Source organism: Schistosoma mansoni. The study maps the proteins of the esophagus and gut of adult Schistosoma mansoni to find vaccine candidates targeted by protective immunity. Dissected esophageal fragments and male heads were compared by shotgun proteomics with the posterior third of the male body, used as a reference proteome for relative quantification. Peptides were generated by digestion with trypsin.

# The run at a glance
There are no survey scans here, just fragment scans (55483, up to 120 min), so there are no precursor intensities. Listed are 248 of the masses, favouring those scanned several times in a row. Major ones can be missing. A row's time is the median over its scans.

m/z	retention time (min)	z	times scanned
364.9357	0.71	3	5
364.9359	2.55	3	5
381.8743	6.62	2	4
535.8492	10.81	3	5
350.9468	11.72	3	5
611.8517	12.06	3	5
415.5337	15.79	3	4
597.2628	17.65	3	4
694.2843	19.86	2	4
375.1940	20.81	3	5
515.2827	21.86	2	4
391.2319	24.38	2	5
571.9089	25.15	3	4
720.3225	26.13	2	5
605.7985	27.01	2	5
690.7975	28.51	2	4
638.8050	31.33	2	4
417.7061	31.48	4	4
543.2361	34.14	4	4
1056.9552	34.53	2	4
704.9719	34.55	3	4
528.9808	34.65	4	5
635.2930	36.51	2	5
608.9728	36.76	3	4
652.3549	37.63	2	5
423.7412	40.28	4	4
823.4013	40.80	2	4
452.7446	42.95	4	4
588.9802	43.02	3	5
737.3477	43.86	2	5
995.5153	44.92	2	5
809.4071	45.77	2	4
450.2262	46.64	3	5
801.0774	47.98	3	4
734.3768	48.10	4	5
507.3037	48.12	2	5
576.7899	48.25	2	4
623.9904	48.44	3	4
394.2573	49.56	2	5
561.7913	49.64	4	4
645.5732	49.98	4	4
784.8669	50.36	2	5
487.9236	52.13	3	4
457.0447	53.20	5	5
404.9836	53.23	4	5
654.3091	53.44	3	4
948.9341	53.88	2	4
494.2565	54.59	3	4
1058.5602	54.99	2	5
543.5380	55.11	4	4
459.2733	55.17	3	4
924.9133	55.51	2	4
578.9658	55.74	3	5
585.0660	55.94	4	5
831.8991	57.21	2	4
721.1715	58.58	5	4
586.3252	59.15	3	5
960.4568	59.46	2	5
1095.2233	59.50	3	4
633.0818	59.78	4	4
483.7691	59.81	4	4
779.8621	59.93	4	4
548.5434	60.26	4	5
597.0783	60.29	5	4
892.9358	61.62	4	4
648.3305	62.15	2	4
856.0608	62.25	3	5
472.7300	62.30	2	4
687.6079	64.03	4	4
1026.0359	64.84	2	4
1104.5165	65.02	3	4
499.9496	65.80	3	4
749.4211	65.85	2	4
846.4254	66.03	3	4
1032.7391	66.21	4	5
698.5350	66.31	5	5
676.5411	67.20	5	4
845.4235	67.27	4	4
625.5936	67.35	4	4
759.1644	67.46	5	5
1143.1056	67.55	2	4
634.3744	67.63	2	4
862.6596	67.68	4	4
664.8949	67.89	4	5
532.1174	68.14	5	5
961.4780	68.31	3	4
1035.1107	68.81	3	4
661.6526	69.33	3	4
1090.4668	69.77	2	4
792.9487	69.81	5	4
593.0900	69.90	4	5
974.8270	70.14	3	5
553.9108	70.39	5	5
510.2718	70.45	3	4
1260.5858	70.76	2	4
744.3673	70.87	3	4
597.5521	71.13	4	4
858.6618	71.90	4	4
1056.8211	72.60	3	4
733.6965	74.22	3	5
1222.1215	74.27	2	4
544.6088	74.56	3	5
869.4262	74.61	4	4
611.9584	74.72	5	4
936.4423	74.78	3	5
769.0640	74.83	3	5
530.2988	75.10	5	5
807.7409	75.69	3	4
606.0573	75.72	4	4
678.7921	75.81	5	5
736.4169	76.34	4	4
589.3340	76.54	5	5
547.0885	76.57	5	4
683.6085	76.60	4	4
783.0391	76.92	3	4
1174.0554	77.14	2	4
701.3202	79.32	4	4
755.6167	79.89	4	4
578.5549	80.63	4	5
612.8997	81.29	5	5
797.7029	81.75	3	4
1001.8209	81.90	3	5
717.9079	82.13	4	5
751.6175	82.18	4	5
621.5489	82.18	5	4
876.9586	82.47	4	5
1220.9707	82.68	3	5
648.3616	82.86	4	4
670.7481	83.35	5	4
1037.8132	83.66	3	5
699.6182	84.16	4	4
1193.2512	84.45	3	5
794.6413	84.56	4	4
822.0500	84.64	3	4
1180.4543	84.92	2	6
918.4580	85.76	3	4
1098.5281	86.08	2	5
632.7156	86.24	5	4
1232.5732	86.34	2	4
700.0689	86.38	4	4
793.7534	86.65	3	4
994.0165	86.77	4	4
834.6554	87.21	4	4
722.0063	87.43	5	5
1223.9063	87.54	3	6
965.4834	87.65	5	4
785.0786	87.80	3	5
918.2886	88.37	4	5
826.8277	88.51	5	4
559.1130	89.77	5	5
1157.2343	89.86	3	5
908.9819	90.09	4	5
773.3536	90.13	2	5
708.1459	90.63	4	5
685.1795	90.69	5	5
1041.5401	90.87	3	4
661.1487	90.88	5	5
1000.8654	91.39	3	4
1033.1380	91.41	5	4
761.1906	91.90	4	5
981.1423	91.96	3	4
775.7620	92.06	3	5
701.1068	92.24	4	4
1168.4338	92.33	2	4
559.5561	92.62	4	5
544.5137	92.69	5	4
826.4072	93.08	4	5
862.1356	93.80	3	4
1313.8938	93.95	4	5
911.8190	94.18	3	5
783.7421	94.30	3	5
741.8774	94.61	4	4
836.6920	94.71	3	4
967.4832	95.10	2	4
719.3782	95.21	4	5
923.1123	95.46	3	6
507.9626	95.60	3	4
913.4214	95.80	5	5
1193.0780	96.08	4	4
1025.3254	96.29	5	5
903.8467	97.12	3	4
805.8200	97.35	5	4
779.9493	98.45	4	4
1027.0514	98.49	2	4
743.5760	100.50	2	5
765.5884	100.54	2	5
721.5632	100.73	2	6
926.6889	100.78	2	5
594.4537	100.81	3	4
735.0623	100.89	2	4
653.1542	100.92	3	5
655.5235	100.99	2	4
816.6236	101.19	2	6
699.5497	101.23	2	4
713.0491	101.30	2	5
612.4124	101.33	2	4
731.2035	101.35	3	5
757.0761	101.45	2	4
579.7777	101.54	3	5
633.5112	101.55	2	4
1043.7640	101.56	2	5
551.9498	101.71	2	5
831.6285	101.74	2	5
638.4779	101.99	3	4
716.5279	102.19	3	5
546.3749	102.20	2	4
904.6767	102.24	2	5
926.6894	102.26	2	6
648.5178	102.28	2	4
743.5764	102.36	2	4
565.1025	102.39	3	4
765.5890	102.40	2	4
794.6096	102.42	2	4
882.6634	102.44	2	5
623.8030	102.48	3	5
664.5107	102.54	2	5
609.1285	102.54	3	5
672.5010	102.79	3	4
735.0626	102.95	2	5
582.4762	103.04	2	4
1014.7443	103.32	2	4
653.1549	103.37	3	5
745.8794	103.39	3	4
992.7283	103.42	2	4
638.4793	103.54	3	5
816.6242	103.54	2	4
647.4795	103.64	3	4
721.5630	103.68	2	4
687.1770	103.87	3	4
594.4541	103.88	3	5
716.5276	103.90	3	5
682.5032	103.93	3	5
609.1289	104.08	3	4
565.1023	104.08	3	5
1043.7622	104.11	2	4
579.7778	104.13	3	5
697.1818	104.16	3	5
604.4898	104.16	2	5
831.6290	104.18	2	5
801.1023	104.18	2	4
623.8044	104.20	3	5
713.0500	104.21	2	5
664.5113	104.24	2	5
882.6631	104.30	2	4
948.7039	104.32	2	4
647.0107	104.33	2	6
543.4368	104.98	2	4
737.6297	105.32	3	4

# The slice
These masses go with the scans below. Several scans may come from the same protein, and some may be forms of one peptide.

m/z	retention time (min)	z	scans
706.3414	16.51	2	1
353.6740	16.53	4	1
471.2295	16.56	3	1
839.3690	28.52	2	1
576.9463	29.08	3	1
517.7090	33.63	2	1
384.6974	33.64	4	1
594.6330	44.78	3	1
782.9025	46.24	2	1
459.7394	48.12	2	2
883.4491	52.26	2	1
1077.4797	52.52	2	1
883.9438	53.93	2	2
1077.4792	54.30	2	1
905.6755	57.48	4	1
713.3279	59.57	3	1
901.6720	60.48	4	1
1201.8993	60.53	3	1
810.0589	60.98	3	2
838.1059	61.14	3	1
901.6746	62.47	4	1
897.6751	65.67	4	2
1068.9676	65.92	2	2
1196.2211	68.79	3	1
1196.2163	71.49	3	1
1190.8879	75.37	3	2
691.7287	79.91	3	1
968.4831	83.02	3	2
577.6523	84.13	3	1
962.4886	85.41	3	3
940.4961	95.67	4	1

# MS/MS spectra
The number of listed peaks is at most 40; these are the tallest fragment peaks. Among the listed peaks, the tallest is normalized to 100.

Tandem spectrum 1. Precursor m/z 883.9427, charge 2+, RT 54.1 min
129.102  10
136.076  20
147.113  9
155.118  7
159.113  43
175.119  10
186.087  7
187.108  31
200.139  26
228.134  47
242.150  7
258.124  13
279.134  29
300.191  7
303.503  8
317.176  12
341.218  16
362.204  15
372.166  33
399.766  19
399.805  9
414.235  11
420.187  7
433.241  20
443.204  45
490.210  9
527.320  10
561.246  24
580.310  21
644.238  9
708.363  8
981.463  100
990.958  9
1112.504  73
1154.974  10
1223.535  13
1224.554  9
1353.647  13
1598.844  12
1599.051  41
Matched peaks:
147.113	y1 +K
362.204	y3 +SQ
433.241	y4 +A
580.310	y5 +F
708.363	y6 +Q
981.463	y9 +GTN[Deamidated]
1112.504	y10 +M
1353.647	y12 +LQ
187.108	b2 +SV
300.191	b3 +I
414.235	b4 +N
527.320	b5 +L
129.102	y1-H2O
1223.535	y11-NH3
159.113	a2
200.139	internal IN-CO
228.134	internal IN
242.150	internal LQ
341.218	internal INL
Candidate sequences:
1. SVINLQMGTN[Deamidated]QFASQK - probable

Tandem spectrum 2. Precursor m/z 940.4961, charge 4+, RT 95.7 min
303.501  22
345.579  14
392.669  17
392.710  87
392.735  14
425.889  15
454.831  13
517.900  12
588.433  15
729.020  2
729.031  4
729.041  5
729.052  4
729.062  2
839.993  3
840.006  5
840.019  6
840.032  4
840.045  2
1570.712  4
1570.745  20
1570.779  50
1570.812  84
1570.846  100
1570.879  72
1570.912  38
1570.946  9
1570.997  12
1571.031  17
Matched peaks: no ion series assigned
Candidate sequences: unassigned

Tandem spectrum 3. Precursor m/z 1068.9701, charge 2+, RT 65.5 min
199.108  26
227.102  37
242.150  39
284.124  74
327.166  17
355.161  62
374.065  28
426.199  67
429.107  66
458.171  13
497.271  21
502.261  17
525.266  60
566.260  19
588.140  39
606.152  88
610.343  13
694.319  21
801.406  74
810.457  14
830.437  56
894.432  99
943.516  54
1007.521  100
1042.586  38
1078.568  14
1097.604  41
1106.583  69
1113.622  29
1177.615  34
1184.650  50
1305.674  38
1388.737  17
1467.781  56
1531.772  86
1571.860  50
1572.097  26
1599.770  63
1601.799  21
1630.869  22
Matched peaks:
566.260	y5
694.319	y6 +Q
894.432	y8 +SL
1007.521	y9 +I
1106.583	y10 +V
1177.615	y11 +A
1305.674	y13 +GA
1531.772	y15 +PE
374.065	b3 +C[Pyro-carbamidomethyl]DD
606.152	b5 +MT
502.261	y5-CH4SO
830.437	y8-CH4SO
943.516	y9-CH4SO
1042.586	y10-CH4SO
1113.622	y11-CH4SO
1467.781	y15-CH4SO
588.140	b5-H2O
242.150	internal AAV
284.124	internal PEG
355.161	internal PEGA
426.199	internal PEGAA
525.266	internal PEGAAV
Candidate sequences:
1. C[Pyro-carbamidomethyl]DDMTPEGAAVISLQM[Oxidation]GTNK - possible

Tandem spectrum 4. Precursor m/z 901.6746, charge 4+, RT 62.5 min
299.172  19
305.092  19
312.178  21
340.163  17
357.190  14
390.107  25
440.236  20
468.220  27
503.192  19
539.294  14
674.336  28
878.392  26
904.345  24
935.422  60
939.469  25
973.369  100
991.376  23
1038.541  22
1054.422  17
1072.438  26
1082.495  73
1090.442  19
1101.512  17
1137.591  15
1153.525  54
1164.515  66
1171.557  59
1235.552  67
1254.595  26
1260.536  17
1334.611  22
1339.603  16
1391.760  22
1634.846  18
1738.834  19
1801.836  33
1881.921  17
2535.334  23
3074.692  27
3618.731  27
Matched peaks:
312.178	y2 +HR
440.236	y4 +GA
674.336	y6 +SF
878.392	y8 +GM[Oxidation]
1164.515	y11 +SQA
1235.552	y12 +A
1334.611	y13 +V
1801.836	y17
390.107	b3 +C[Carbamidomethyl]DN
503.192	b4 +L
904.345	b9
991.376	b10 +S
1090.442	b11 +V
1171.557	y12-CH4SO
973.369	b10-H2O
1072.438	b11-H2O
299.172	internal GLQ
340.163	internal PQN
468.220	internal PQNQ
Candidate sequences:
1. C[Carbamidomethyl]DNLSADGASVIGLQMGLPQNQVASQAGM[Oxidation]SFGAHR - probable
Apparently also in the isolation window: C[Carbamidomethyl]GSC[Carbamidomethyl]WAFGAVEAMSDR (2+), giving b3 305.092, y9 935.422, y10 1082.495, y11 1153.525, y12 1339.603

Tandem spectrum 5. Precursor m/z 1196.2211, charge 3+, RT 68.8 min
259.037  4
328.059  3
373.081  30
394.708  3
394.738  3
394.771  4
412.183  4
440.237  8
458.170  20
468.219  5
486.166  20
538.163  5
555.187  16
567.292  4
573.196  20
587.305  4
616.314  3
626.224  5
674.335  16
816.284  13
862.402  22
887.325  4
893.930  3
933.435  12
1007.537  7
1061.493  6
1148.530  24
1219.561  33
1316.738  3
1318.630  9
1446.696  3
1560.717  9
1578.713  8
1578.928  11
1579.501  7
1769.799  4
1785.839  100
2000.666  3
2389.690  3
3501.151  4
Against scan 4, this peptide measures about 17.03 Da lighter. Shared peaks include that scan's y4 and y6. Moved by the same mass: that scan's b3 to 373.081, b4 to 486.166, b9 to 887.325.
Matched peaks:
440.237	y4
587.305	y5 +F
674.335	y6 +S
862.402	y8 +GM
933.435	y9 +A
1061.493	y10 +Q
1148.530	y11 +S
1219.561	y12 +A
1318.630	y13 +V
1446.696	y14 +Q
1560.717	y15 +N
1785.839	y17 +PQ
259.037	b2 +C[Pyro-carbamidomethyl]D
373.081	b3 +N
486.166	b4 +L
573.196	b5 +S
816.284	b8 +ADG
887.325	b9 +A
555.187	b5-H2O
626.224	b6-H2O
458.170	a4
468.219	internal PQNQ
567.292	internal PQNQV
Candidate sequences:
1. C[Pyro-carbamidomethyl]DNLSADGASVIGLQM[Oxidation]GLPQNQVASQAGMSFGAHR - likely

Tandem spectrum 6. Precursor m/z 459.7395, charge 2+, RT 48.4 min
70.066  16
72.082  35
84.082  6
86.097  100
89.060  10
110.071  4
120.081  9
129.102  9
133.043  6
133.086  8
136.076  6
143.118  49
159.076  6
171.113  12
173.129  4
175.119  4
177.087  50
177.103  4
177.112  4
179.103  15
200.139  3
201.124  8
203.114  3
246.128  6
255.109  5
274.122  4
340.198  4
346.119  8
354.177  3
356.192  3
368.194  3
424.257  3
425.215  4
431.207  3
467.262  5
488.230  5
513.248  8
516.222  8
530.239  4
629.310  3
Matched peaks:
177.087	y2 +SA
171.113	b2 +AV
356.192	b5 +GGA
516.222	b6 +C[Carbamidomethyl]
629.310	b7 +I
159.076	y2-H2O
143.118	a2
200.139	a3
488.230	a6
173.129	internal LS-CO
201.124	internal LS
246.128	internal C[Carbamidomethyl]I-CO
274.122	internal C[Carbamidomethyl]I
346.119	internal GGAC[Carbamidomethyl]
72.082	imm. V
86.097	imm. L/I
133.043	imm. C(cam)
Candidate sequences:
1. AVGGAC[Carbamidomethyl]ILSA - confident

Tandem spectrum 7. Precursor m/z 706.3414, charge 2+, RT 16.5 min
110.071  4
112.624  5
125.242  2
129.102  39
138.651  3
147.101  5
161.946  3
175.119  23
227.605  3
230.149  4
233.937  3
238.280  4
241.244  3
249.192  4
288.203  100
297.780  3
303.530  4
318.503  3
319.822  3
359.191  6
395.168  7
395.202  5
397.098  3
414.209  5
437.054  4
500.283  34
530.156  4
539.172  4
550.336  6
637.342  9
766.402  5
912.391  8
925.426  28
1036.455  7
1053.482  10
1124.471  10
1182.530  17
Matched peaks:
175.119	y1 +R
288.203	y2 +L
500.283	y4 +PD
637.342	y5 +H
925.426	y7 +C[Carbamidomethyl]Q
1053.482	y8 +Q
1182.530	y9 +E
230.149	b2 +TK
359.191	b3 +E
912.391	b7
1124.471	b9 +PD
1036.455	y8-NH3
110.071	imm. H
Candidate sequences:
1. TKEQC[Carbamidomethyl]QHPDLR - confident

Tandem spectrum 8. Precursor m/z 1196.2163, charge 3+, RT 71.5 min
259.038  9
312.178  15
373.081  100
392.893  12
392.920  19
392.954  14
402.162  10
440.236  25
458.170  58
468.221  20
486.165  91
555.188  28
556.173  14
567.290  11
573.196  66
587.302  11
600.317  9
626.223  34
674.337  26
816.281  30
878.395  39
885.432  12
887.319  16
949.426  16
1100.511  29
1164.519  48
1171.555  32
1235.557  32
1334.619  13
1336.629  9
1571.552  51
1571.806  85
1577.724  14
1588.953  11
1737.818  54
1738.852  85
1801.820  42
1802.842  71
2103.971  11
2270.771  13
Matched peaks:
312.178	y2 +HR
440.236	y4 +GA
587.302	y5 +F
674.337	y6 +S
878.395	y8 +GM[Oxidation]
949.426	y9 +A
1164.519	y11 +SQ
1235.557	y12 +A
1334.619	y13 +V
259.038	b2 +C[Pyro-carbamidomethyl]D
373.081	b3 +N
486.165	b4 +L
573.196	b5 +S
816.281	b8 +ADG
887.319	b9 +A
885.432	y9-CH4SO
1171.555	y12-CH4SO
555.188	b5-H2O
556.173	b5-NH3
626.223	b6-H2O
458.170	a4
468.221	internal PQNQ
567.290	internal PQNQV
Candidate sequences:
1. C[Pyro-carbamidomethyl]DNLSADGASVIGLQMGLPQNQVASQAGM[Oxidation]SFGAHR - possible

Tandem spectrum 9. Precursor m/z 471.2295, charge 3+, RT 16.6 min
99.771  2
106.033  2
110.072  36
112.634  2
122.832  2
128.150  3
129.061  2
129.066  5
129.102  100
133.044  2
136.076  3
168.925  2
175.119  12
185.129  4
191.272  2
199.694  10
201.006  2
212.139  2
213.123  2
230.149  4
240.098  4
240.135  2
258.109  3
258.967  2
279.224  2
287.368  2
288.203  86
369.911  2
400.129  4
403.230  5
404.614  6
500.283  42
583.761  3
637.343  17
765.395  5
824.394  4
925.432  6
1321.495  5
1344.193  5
Same neutral mass as scan 7, at another charge and at about the same time. Shared peaks include scan 7's b2, y1, y2, y4, y5 and y7.
Matched peaks:
175.119	y1 +R
288.203	y2 +L
403.230	y3 +D
500.283	y4 +P
637.343	y5 +H
765.395	y6 +Q
925.432	y7 +C[Carbamidomethyl]
230.149	b2 +TK
212.139	b2-H2O
213.123	b2-NH3
240.098	internal EQ-H2O
258.109	internal EQ
110.072	imm. H
133.044	imm. C(cam)
Candidate sequences:
1. TKEQC[Carbamidomethyl]QHPDLR - confident

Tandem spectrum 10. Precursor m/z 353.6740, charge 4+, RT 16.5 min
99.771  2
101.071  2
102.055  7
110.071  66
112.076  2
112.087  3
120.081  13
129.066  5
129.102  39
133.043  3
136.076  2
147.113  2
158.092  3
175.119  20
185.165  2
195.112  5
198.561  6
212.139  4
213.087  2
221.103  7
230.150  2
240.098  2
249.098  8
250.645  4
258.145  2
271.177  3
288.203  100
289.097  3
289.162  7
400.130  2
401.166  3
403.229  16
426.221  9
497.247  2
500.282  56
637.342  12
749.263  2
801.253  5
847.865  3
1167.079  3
Same neutral mass as scan 9, at another charge and at about the same time. Shared peaks include that scan's b2, y1, y2, y3, y4 and y5.
Matched peaks:
175.119	y1 +R
288.203	y2 +L
403.229	y3 +D
500.282	y4 +P
250.645	y4(2+)
637.342	y5 +H
230.150	b2 +TK
158.092	y1-NH3
271.177	y2-NH3
212.139	b2-H2O
213.087	internal PD
258.145	internal KE
289.097	internal QC[Carbamidomethyl]
101.071	imm. Q
102.055	imm. E
110.071	imm. H
112.087	imm. R-NH3
133.043	imm. C(cam)
Candidate sequences:
1. TKEQC[Carbamidomethyl]QHPDLR - confident

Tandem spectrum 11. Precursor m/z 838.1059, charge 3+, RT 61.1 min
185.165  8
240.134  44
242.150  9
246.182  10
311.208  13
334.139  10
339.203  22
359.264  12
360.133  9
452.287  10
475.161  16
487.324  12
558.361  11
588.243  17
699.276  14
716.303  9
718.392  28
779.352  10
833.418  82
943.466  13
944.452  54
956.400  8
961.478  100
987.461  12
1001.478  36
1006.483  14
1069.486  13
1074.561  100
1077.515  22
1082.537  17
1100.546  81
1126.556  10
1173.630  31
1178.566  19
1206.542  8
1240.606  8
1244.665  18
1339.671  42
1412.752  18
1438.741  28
Matched peaks:
246.182	y2 +VK
359.264	y3 +L
487.324	y4 +Q
558.361	y5 +A
718.392	y6 +C[Carbamidomethyl]
833.418	y7 +D
961.478	y8 +Q
1074.561	y9 +I
1173.630	y10 +V
1244.665	y11 +A
1412.752	y13 +PA
1001.478	b9
1100.546	b10 +V
1339.671	b13 +PAA
1438.741	b14 +V
1077.515	b20(2+)
943.466	y8-H2O
944.452	y8-NH3
1082.537	b10-H2O
240.134	internal PAA
242.150	internal IQ
339.203	internal VPAA
360.133	internal C[Carbamidomethyl]AQ
452.287	internal PAAVI
475.161	internal QDC[Carbamidomethyl]A
Candidate sequences:
1. LKEGETLDDVPAAVIQDC[Carbamidomethyl]AQLVK - confident
Apparently also in the isolation window: FADYTAQVMC[Carbamidomethyl]LAER (2+), giving b3 334.139, y6 779.352, y8 1006.483, y10 1178.566

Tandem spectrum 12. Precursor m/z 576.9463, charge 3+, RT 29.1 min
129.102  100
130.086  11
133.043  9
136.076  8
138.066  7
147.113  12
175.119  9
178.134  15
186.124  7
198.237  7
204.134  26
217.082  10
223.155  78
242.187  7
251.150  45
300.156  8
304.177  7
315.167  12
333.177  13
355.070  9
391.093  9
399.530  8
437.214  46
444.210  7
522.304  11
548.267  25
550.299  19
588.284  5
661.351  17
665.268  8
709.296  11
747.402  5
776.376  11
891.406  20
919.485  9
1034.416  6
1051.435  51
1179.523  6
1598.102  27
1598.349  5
Matched peaks:
147.113	y1 +K
204.134	y2 +G
333.177	y3 +E
548.267	y5 +SQ
661.351	y6 +L
776.376	y7 +D
891.406	y8 +D
1051.435	y9 +C[Carbamidomethyl]
1179.523	y10 +K
251.150	b2 +HI
437.214	b4 +AD
550.299	b5 +I
129.102	y1-H2O
130.086	y1-NH3
186.124	y2-H2O
315.167	y3-H2O
444.210	y4-NH3
1034.416	y9-NH3
304.177	b3-H2O
223.155	a2
522.304	a5
242.187	internal IK
300.156	internal IAD
391.093	internal C[Carbamidomethyl]DD
133.043	imm. C(cam)
Candidate sequences:
1. HIADIKC[Carbamidomethyl]DDLSQEGK - confident

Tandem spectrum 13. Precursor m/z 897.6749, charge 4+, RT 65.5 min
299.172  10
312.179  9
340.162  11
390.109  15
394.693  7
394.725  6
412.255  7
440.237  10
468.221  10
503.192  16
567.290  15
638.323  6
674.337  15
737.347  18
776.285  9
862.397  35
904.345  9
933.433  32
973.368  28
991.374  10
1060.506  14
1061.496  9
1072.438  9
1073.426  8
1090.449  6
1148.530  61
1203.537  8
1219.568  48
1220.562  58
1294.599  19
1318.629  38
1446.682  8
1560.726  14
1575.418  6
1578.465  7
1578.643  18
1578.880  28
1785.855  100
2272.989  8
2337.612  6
Against scan 4, this peptide measures about 16.00 Da lighter. The peaks in common include that scan's b3, b4, b9, b10, b11, y2, y4 and y6. Moved by the same mass: that scan's y8 to 862.397, y11 to 1148.530, y12 to 1219.568, y13 to 1318.629, y17 to 1785.855.
Matched peaks:
312.179	y2 +HR
440.237	y4 +GA
674.337	y6 +SF
862.397	y8 +GM
933.433	y9 +A
1061.496	y10 +Q
1148.530	y11 +S
1219.568	y12 +A
1318.629	y13 +V
1446.682	y14 +Q
1560.726	y15 +N
1785.855	y17 +PQ
390.109	b3 +C[Carbamidomethyl]DN
503.192	b4 +L
776.285	b7 +SAD
904.345	b9 +GA
991.374	b10 +S
1090.449	b11 +V
1203.537	b12 +I
973.368	b10-H2O
1072.438	b11-H2O
1073.426	b11-NH3
299.172	internal GLQ
340.162	internal PQN
412.255	internal IGLQ
468.221	internal PQNQ
567.290	internal PQNQV
638.323	internal PQNQVA
1220.562	y12 M+1
Candidate sequences:
1. C[Carbamidomethyl]DNLSADGASVIGLQMGLPQNQVASQAGMSFGAHR - confident

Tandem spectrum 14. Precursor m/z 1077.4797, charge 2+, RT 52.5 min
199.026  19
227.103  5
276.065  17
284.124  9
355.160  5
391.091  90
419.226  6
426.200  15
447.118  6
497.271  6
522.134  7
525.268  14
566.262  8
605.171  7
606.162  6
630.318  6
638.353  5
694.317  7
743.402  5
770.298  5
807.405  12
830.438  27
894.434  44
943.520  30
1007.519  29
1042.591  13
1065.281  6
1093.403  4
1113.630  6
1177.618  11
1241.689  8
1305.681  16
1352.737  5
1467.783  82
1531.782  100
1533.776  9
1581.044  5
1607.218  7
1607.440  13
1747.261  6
Matched peaks:
419.226	y4
566.262	y5 +M[Oxidation]
694.317	y6 +Q
807.405	y7 +L
894.434	y8 +S
1007.519	y9 +I
1177.618	y11 +AV
1305.681	y13 +GA
1531.782	y15 +PE
276.065	b2 +C[Carbamidomethyl]D
391.091	b3 +D
522.134	b4 +M
630.318	y6-CH4SO
743.402	y7-CH4SO
830.438	y8-CH4SO
943.520	y9-CH4SO
1042.591	y10-CH4SO
1113.630	y11-CH4SO
1241.689	y13-CH4SO
1467.783	y15-CH4SO
605.171	b5-H2O
227.103	internal PE
284.124	internal PEG
355.160	internal PEGA
426.200	internal PEGAA
525.268	internal PEGAAV
Candidate sequences:
1. C[Carbamidomethyl]DDMTPEGAAVISLQM[Oxidation]GTNK - confident

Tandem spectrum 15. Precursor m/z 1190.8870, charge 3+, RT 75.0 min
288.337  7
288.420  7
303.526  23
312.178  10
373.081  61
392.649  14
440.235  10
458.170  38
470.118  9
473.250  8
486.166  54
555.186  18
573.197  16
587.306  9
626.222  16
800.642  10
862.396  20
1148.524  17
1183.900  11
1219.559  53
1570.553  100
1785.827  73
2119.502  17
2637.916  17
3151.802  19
Matched peaks:
312.178	y2 +HR
440.235	y4 +GA
587.306	y5 +F
862.396	y8 +GMS
1148.524	y11 +SQA
1219.559	y12 +A
373.081	b3 +C[Carbamidomethyl]DN[Ammonia-loss]
486.166	b4 +L
573.197	b5 +S
1785.827	b18
555.186	b5-H2O
626.222	b6-H2O
458.170	a4
Candidate sequences:
1. C[Carbamidomethyl]DN[Ammonia-loss]LSADGASVIGLQMGLPQNQVASQAGMSFGAHR - possible

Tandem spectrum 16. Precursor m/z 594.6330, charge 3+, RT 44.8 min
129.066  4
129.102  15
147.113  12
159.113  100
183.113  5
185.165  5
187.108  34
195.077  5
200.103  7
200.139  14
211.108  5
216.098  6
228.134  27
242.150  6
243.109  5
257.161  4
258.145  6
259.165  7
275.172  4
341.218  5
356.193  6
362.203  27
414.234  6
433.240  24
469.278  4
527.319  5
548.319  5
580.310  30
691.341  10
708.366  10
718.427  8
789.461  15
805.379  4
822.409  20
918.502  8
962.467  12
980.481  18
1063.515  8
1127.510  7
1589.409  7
Relative to scan 1, the neutral mass is about 15.01 Da heavier. Recurring here: that scan's b2, b4, b5, y1, y3, y4, y5 and y6. Moved by the same mass: that scan's y10 to 1127.510.
Matched peaks:
147.113	y1 +K
275.172	y2 +Q
362.203	y3 +S
433.240	y4 +A
580.310	y5 +F
708.366	y6 +Q
822.409	y7 +N
980.481	y9 +GT
1127.510	y10 +M[Oxidation]
187.108	b2 +SV
414.234	b4 +IN
527.319	b5 +L
129.102	y1-H2O
257.161	y2-H2O
258.145	y2-NH3
691.341	y6-NH3
805.379	y7-NH3
962.467	y9-H2O
1063.515	y10-CH4SO
159.113	a2
200.139	internal IN-CO
216.098	internal TN
228.134	internal IN
242.150	internal LQ
243.109	internal NQ
341.218	internal INL
356.193	internal NLQ
469.278	internal INLQ
Candidate sequences:
1. SVINLQM[Oxidation]GTNQFASQK - confident

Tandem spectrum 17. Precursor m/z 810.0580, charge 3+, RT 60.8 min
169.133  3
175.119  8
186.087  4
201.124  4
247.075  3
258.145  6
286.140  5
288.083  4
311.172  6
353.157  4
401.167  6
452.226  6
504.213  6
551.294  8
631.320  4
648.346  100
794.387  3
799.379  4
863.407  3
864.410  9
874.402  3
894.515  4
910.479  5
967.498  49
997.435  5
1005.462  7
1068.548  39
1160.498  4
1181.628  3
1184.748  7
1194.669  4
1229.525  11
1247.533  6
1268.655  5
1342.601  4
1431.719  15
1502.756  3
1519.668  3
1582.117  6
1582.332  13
Matched peaks: no ion series assigned
Candidate sequences: unidentified

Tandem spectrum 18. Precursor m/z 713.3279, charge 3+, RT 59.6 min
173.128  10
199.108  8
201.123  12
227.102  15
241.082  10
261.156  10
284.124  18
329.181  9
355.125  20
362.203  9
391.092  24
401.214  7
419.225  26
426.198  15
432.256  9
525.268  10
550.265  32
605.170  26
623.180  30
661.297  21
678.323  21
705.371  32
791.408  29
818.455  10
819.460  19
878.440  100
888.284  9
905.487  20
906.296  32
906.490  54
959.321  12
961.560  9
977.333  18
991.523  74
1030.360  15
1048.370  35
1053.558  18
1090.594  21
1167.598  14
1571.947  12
Relative to scan 14, the neutral mass is about 15.98 Da lighter. Recurring here: that scan's b3 and y4. Shifted by that mass: scan 14's y6 to 678.323, y7 to 791.408, y8 to 878.440, y9 to 991.523.
Matched peaks:
261.156	y2 +NK
362.203	y3 +T
419.225	y4 +G
550.265	y5 +M
678.323	y6 +Q
791.408	y7 +L
878.440	y8 +S
991.523	y9 +I
1090.594	y10 +V
391.092	b3 +C[Carbamidomethyl]DD
623.180	b5 +MT
906.296	b8 +PEG
977.333	b9 +A
1048.370	b10 +A
401.214	y4-H2O
661.297	y6-NH3
605.170	b5-H2O
888.284	b8-H2O
959.321	b9-H2O
1030.360	b10-H2O
173.128	internal IS-CO
199.108	internal TP
201.123	internal IS
227.102	internal PE
284.124	internal PEG
329.181	internal SLQ
426.198	internal PEGAA
525.268	internal PEGAAV
Candidate sequences:
1. C[Carbamidomethyl]DDMTPEGAAVISLQMGTNK - probable

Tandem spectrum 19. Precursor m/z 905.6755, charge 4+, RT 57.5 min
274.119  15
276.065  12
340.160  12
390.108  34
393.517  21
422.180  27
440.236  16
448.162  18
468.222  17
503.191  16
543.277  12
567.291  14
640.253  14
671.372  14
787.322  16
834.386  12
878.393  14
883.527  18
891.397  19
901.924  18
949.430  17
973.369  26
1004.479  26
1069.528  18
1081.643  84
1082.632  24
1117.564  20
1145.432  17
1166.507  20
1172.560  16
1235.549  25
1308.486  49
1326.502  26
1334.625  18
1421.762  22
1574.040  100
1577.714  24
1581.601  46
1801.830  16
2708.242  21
Against scan 4, this peptide measures about 16.00 Da heavier. Recurring here: that scan's b3, b4, y4, y8, y12, y13 and y17.
Matched peaks:
440.236	y4
878.393	y8
949.430	y9 +A
1235.549	y12 +ASQ
1334.625	y13 +V
1801.830	y17
276.065	b2 +C[Carbamidomethyl]D
390.108	b3 +N
503.191	b4 +L
973.369	b10-H2O
340.160	internal PQN
468.222	internal PQNQ
567.291	internal PQNQV
Candidate sequences:
1. C[Carbamidomethyl]DNLSADGASVIGLQM[Oxidation]GLPQNQVASQAGM[Oxidation]SFGAHR - probable

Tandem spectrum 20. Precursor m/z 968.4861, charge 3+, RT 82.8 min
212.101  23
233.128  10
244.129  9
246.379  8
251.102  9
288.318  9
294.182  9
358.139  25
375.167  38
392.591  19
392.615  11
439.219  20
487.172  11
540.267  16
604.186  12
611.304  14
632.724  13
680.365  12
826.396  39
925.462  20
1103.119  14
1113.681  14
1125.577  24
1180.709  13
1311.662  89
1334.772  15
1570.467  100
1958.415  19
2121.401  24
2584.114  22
Matched peaks:
439.219	y3 +YEK
540.267	y4 +T
611.304	y5 +A
826.396	y7 +SQ
925.462	y8 +V
1125.577	y10 +SL
1311.662	y11 +W
212.101	b2 +NP
375.167	b3 +Y
358.139	b3-NH3
244.129	internal DK
Candidate sequences:
1. NPYYC[Carbamidomethyl]PTINLDKIWSLVSQATYEK - probable

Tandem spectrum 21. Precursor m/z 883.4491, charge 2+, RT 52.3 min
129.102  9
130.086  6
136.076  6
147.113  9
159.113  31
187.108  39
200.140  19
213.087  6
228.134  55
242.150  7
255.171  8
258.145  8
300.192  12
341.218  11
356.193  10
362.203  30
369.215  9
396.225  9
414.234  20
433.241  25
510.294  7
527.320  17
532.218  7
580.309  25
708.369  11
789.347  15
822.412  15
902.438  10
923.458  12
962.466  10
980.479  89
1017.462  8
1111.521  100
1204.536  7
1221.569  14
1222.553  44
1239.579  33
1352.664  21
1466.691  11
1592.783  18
Compared with scan 1, the neutral mass is about 0.99 Da lighter. Recurring here: scan 1's b3, b4, b5, y1, y3, y4, y5 and y6. Moved by the same mass: scan 1's y9 to 980.479, y10 to 1111.521, y12 to 1352.664.
Matched peaks:
147.113	y1 +K
362.203	y3 +SQ
433.241	y4 +A
580.309	y5 +F
708.369	y6 +Q
822.412	y7 +N
923.458	y8 +T
980.479	y9 +G
1111.521	y10 +M
1239.579	y11 +Q
1352.664	y12 +L
187.108	b2 +SV
300.192	b3 +I
414.234	b4 +N
527.320	b5 +L
129.102	y1-H2O
130.086	y1-NH3
258.145	y2-NH3
962.466	y9-H2O
1221.569	y11-H2O
1222.553	y11-NH3
396.225	b4-H2O
510.294	b5-NH3
159.113	a2
200.140	internal IN-CO
228.134	internal IN
242.150	internal LQ
341.218	internal INL
356.193	internal NLQ
Candidate sequences:
1. SVINLQMGTNQFASQK - confident

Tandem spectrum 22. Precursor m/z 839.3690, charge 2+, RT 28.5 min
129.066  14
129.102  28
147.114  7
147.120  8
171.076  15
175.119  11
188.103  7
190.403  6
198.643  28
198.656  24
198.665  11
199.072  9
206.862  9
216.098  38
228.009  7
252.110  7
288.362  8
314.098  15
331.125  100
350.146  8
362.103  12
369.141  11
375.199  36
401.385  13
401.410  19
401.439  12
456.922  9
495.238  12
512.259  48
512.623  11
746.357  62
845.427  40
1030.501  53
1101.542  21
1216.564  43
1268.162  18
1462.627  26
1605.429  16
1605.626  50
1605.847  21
Matched peaks:
147.114	y1 +K
375.199	y3 +NN
512.259	y4 +H
746.357	y6 +SF
845.427	y7 +V
1030.501	y9 +GQ
1101.542	y10 +A
1216.564	y11 +D
1462.627	y13 +DM
216.098	b2 +TN
331.125	b3 +D
129.102	y1-H2O
199.072	b2-NH3
314.098	b3-NH3
188.103	a2
129.066	internal AG
252.110	internal HN
362.103	internal DMD
Candidate sequences:
1. TNDMDAGQVSFHNNK - confident

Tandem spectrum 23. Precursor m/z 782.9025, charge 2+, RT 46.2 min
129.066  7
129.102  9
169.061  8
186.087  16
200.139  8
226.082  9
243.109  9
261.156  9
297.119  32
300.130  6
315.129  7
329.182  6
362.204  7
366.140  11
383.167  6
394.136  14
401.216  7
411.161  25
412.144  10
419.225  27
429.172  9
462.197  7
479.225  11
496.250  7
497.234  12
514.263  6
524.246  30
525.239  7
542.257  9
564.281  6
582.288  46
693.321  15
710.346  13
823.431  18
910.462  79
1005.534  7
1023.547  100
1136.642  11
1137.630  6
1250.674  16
Matched peaks:
261.156	y2 +NK
362.204	y3 +T
419.225	y4 +G
582.288	y5 +Y
710.346	y6 +Q
823.431	y7 +L
910.462	y8 +S
1023.547	y9 +I
1250.674	y11 +NI
315.129	b3 +EGQ
429.172	b4 +N
542.257	b5 +I
129.102	y1-H2O
401.216	y4-H2O
564.281	y5-H2O
693.321	y6-NH3
1005.534	y9-H2O
169.061	b2-H2O
297.119	b3-H2O
411.161	b4-H2O
412.144	b4-NH3
524.246	b5-H2O
514.263	a5
186.087	internal GQ
243.109	internal QN
300.130	internal GQN
329.182	internal SLQ
Candidate sequences:
1. EGQNIISLQYGTNK - confident

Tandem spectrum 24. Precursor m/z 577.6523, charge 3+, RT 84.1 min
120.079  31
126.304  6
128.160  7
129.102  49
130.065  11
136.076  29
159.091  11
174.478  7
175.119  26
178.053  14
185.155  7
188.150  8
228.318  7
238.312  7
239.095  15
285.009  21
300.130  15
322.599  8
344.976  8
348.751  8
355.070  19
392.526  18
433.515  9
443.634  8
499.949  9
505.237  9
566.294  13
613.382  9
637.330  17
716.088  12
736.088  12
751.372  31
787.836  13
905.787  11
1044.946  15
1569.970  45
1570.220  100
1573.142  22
Matched peaks:
175.119	y1 +R
566.294	y4 +VYE
637.330	y5 +A
751.372	y6 +N
300.130	b3 +NGQ
136.076	imm. Y
Candidate sequences:
1. NGQILVELINAVYER - probable

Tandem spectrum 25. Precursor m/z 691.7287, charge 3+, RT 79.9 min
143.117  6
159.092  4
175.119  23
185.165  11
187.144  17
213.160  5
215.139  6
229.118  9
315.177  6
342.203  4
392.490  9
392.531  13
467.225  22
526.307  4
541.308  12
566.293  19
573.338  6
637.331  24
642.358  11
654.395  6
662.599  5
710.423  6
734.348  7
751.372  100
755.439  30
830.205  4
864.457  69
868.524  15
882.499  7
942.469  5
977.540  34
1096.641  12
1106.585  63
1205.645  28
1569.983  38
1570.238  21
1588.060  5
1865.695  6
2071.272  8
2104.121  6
Compared with scan 24, this peptide measures about 342.23 Da heavier. Shared peaks include that scan's y1, y4, y5 and y6. Moved by the same mass: scan 24's b3 to 642.358 (b6 here).
Matched peaks:
175.119	y1 +R
467.225	y3 +YE
566.293	y4 +V
637.331	y5 +A
751.372	y6 +N
864.457	y7 +I
977.540	y8 +L
1106.585	y9 +E
1205.645	y10 +V
215.139	b2 +TL
642.358	b6
755.439	b7 +I
868.524	b8 +L
1096.641	b10 +VE
734.348	y6-NH3
187.144	a2
185.165	internal LV-CO
213.160	internal LV
229.118	internal VE
342.203	internal LVE
Candidate sequences:
1. TLKNGQILVELINAVYER - confident

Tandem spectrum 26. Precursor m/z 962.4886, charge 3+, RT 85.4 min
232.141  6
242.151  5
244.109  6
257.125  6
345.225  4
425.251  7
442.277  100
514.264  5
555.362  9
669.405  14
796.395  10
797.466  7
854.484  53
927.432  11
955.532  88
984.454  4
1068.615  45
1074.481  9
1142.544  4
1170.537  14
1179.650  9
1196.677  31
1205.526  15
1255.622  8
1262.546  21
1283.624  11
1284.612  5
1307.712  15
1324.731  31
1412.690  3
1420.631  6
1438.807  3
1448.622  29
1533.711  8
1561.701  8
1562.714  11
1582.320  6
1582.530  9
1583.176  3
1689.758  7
Matched peaks:
232.141	y2 +GR
345.225	y3 +L
442.277	y4 +P
555.362	y5 +I
669.405	y6 +N
797.466	y7 +Q
854.484	y8 +G
955.532	y9 +T
1068.615	y10 +L
1196.677	y11 +Q
1324.731	y12 +Q
1074.481	b9
1205.526	b10 +M
1262.546	b11 +G
1448.622	b12 +W
1561.701	b13 +I
1689.758	b14 +Q
425.251	y4-NH3
1179.650	y11-NH3
1307.712	y12-NH3
1420.631	a12
1533.711	a13
242.151	internal IQ
244.109	internal GW
257.125	internal QQ
1562.714	b13 M+1
Candidate sequences:
1. YDPDAERQVMGWIQQLTGQNIPLGR - confident

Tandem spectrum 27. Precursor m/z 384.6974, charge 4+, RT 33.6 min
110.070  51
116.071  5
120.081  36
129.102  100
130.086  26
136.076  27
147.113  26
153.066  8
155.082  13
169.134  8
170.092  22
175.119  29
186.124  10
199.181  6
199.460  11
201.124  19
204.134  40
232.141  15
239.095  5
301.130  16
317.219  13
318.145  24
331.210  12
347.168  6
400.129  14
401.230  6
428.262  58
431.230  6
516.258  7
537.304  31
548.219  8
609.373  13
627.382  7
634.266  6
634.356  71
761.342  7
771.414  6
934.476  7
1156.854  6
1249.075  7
Matched peaks:
147.113	y1 +K
204.134	y2 +G
317.219	y3 +I
537.304	y5 +GY
634.356	y6 +P
771.414	y7 +H
934.476	y8 +Y
129.102	y1-H2O
130.086	y1-NH3
186.124	y2-H2O
318.145	internal PGY
431.230	internal PGYI
110.070	imm. H
136.076	imm. Y
Candidate sequences:
1. INMDKYHPGYIGK - confident

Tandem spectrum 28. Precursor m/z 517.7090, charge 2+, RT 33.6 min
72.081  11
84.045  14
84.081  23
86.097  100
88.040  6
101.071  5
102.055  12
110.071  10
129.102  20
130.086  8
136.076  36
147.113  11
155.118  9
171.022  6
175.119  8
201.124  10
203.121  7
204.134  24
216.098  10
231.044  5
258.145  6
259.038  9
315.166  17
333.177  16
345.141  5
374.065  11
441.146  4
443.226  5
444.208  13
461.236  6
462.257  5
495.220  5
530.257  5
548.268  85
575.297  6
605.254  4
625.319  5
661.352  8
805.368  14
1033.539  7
Relative to scan 12, the neutral mass is about 694.41 Da lighter. Shared peaks include that scan's y1, y2, y3, y5 and y6.
Matched peaks:
147.113	y1 +K
204.134	y2 +G
333.177	y3 +E
461.236	y4 +Q
548.268	y5 +S
661.352	y6 +L
259.038	b2 +C[Pyro-carbamidomethyl]D
374.065	b3 +D
129.102	y1-H2O
130.086	y1-NH3
315.166	y3-H2O
443.226	y4-H2O
444.208	y4-NH3
530.257	y5-H2O
231.044	a2
201.124	internal LS
216.098	internal SQ
345.141	internal SQE
84.045	imm. E-H2O
84.081	imm. K-NH3
86.097	imm. L/I
88.040	imm. D
101.071	imm. Q
102.055	imm. E
Candidate sequences:
1. C[Pyro-carbamidomethyl]DDLSQEGK - likely

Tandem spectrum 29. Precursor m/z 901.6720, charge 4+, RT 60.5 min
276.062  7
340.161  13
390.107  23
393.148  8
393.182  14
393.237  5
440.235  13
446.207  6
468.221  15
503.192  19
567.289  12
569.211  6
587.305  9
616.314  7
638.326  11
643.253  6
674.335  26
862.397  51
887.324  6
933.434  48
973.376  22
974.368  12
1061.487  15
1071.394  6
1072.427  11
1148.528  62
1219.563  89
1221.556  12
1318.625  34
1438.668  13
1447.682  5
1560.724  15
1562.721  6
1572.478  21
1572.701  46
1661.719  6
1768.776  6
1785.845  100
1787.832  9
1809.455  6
Same precursor as scan 4, but 2 min earlier. A modification may sit on another residue here, which would move the fragments between the two sites. Recurring here: that scan's b3, b4, y4 and y6.
Matched peaks:
440.235	y4
587.305	y5 +F
674.335	y6 +S
862.397	y8 +GM
933.434	y9 +A
1061.487	y10 +Q
1148.528	y11 +S
1219.563	y12 +A
1318.625	y13 +V
1560.724	y15 +NQ
1785.845	y17 +PQ
276.062	b2 +C[Carbamidomethyl]D
390.107	b3 +N
503.192	b4 +L
643.253	b6-H2O
887.324	b9-NH3
973.376	b10-H2O
1072.427	b11-H2O
340.161	internal PQN
446.207	internal GLQM[Oxidation]
468.221	internal PQNQ
567.289	internal PQNQV
638.326	internal PQNQVA
Candidate sequences:
1. C[Carbamidomethyl]DNLSADGASVIGLQM[Oxidation]GLPQNQVASQAGMSFGAHR - probable

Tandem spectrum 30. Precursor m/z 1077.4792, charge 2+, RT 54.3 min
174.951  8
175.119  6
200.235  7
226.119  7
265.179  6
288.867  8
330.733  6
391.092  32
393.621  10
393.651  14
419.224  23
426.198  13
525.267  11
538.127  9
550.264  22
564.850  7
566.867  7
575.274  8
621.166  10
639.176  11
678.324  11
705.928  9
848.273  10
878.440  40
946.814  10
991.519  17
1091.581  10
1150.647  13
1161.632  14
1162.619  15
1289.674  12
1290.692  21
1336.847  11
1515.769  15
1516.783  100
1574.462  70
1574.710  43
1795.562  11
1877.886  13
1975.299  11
Compared with scan 18, this peptide measures about 15.98 Da heavier. Shared peaks include scan 18's b3, y4, y5, y6, y8 and y9. Shifted by that mass: scan 18's b5 to 639.176.
Matched peaks:
419.224	y4
550.264	y5 +M
678.324	y6 +Q
878.440	y8 +SL
991.519	y9 +I
1161.632	y11 +AV
1289.674	y13 +GA
1515.769	y15 +PE
391.092	b3 +C[Carbamidomethyl]DD
538.127	b4 +M[Oxidation]
639.176	b5 +T
621.166	b5-H2O
426.198	internal PEGAA
525.267	internal PEGAAV
Candidate sequences:
1. C[Carbamidomethyl]DDM[Oxidation]TPEGAAVISLQMGTNK - confident

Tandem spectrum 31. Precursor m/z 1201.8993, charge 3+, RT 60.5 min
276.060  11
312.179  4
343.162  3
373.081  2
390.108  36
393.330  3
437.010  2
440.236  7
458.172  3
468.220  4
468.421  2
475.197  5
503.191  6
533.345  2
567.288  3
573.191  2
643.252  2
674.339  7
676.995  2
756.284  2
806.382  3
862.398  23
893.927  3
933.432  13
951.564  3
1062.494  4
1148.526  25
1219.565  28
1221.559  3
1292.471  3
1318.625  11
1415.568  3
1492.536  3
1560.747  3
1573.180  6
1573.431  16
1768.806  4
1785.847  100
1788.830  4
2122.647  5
Same neutral mass as scan 4, at another charge, but 2 min earlier. A modification may sit on another residue here, which would move the fragments between the two sites. The peaks in common include scan 4's b3, b4, y2, y4 and y6.
Matched peaks:
312.179	y2 +HR
440.236	y4 +GA
674.339	y6 +SF
862.398	y8 +GM
933.432	y9 +A
1148.526	y11 +SQ
1219.565	y12 +A
1318.625	y13 +V
1560.747	y15 +NQ
1785.847	y17 +PQ
276.060	b2 +C[Carbamidomethyl]D
390.108	b3 +N
503.191	b4 +L
1768.806	y17-NH3
373.081	b3-NH3
573.191	b5-NH3
643.252	b6-H2O
475.197	a4
343.162	internal DNL
468.220	internal PQNQ
567.288	internal PQNQV
Candidate sequences:
1. C[Carbamidomethyl]DNLSADGASVIGLQM[Oxidation]GLPQNQVASQAGMSFGAHR - probable

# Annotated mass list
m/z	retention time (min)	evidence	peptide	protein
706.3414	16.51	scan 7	TKEQC[Carbamidomethyl]QHPDLR	Coiled-coil domain-containing protein 25 (A0A3Q0KDR2)
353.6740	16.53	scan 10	TKEQC[Carbamidomethyl]QHPDLR	Coiled-coil domain-containing protein 25 (A0A3Q0KDR2)
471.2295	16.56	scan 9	TKEQC[Carbamidomethyl]QHPDLR	Coiled-coil domain-containing protein 25 (A0A3Q0KDR2)
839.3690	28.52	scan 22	TNDMDAGQVSFHNNK	Coiled-coil domain-containing protein 25 (A0A3Q0KDR2)
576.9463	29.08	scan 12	HIADIKC[Carbamidomethyl]DDLSQEGK	Calponin (A0A3Q0KL35)
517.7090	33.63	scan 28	C[Pyro-carbamidomethyl]DDLSQEGK (uncertain)	Calponin (A0A3Q0KL35), if the peptide is right
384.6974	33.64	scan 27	INMDKYHPGYIGK	Large ribosomal subunit protein uL15 (A0A5K4F6K1)
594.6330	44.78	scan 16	SVINLQM[Oxidation]GTNQFASQK	Calponin (A0A3Q0KL35)
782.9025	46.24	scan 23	EGQNIISLQYGTNK	Calponin (A0A3Q0KL35)
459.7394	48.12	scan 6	AVGGAC[Carbamidomethyl]ILSA	Large ribosomal subunit protein uL15 (A0A5K4F6K1)
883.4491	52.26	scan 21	SVINLQMGTNQFASQK	Calponin (A0A3Q0KL35)
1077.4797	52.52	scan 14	C[Carbamidomethyl]DDMTPEGAAVISLQM[Oxidation]GTNK	Calponin (A0A3Q0KL35)
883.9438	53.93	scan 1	SVINLQMGTN[Deamidated]QFASQK	Calponin (A0A3Q0KL35)
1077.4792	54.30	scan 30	C[Carbamidomethyl]DDM[Oxidation]TPEGAAVISLQMGTNK	Calponin (A0A3Q0KL35)
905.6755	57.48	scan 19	C[Carbamidomethyl]DNLSADGASVIGLQM[Oxidation]GLPQNQVASQAGM[Oxidation]SFGAHR	Calponin (A0A3Q0KL35)
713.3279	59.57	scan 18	C[Carbamidomethyl]DDMTPEGAAVISLQMGTNK	Calponin (A0A3Q0KL35)
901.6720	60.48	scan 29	C[Carbamidomethyl]DNLSADGASVIGLQM[Oxidation]GLPQNQVASQAGMSFGAHR	Calponin (A0A3Q0KL35)
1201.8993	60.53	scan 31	C[Carbamidomethyl]DNLSADGASVIGLQM[Oxidation]GLPQNQVASQAGMSFGAHR	Calponin (A0A3Q0KL35)
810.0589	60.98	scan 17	unknown	-
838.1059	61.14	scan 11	LKEGETLDDVPAAVIQDC[Carbamidomethyl]AQLVK	Coiled-coil domain-containing protein 25 (A0A3Q0KDR2)
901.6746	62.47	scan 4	C[Carbamidomethyl]DNLSADGASVIGLQMGLPQNQVASQAGM[Oxidation]SFGAHR	Calponin (A0A3Q0KL35)
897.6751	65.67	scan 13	C[Carbamidomethyl]DNLSADGASVIGLQMGLPQNQVASQAGMSFGAHR	Calponin (A0A3Q0KL35)
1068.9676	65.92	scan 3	C[Pyro-carbamidomethyl]DDMTPEGAAVISLQM[Oxidation]GTNK (only a guess)	Calponin (A0A3Q0KL35), if the peptide is right
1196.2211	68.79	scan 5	C[Pyro-carbamidomethyl]DNLSADGASVIGLQM[Oxidation]GLPQNQVASQAGMSFGAHR (uncertain)	Calponin (A0A3Q0KL35), if the peptide is right
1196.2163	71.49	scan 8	C[Pyro-carbamidomethyl]DNLSADGASVIGLQMGLPQNQVASQAGM[Oxidation]SFGAHR (only a guess)	Calponin (A0A3Q0KL35), if the peptide is right
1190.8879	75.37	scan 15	C[Carbamidomethyl]DN[Ammonia-loss]LSADGASVIGLQMGLPQNQVASQAGMSFGAHR (only a guess)	Calponin (A0A3Q0KL35), if the peptide is right
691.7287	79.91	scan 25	TLKNGQILVELINAVYER	Calponin (A0A3Q0KL35)
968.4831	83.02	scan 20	NPYYC[Carbamidomethyl]PTINLDKIWSLVSQATYEK	Large ribosomal subunit protein uL15 (A0A5K4F6K1)
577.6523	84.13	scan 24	NGQILVELINAVYER	Calponin (A0A3Q0KL35)
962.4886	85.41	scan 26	YDPDAERQVMGWIQQLTGQNIPLGR	Calponin (A0A3Q0KL35)
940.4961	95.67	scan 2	unknown	-

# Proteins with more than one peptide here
- Scans 1, 4, 12, 13, 14, 16, 18, 19, 21, 23, 24, 25, 26, 29, 30 and 31: 8 peptides of Calponin (A0A3Q0KL35). These scans cover residues 22-46, 52-69, 204-223, 237-267, 288-301 and 321-355 of its 361 residues. Scans 3, 5, 8, 15 and 28 may belong here too.
- Scans 6, 20 and 27: 3 peptides of Large ribosomal subunit protein uL15 (A0A5K4F6K1). These scans cover residues 44-56, 67-90 and 140-149 of its 149 residues.
- Scans 7, 9, 10, 11 and 22: 3 peptides of Coiled-coil domain-containing protein 25 (A0A3Q0KDR2). These scans cover residues 53-75, 100-114 and 135-145 of its 208 residues.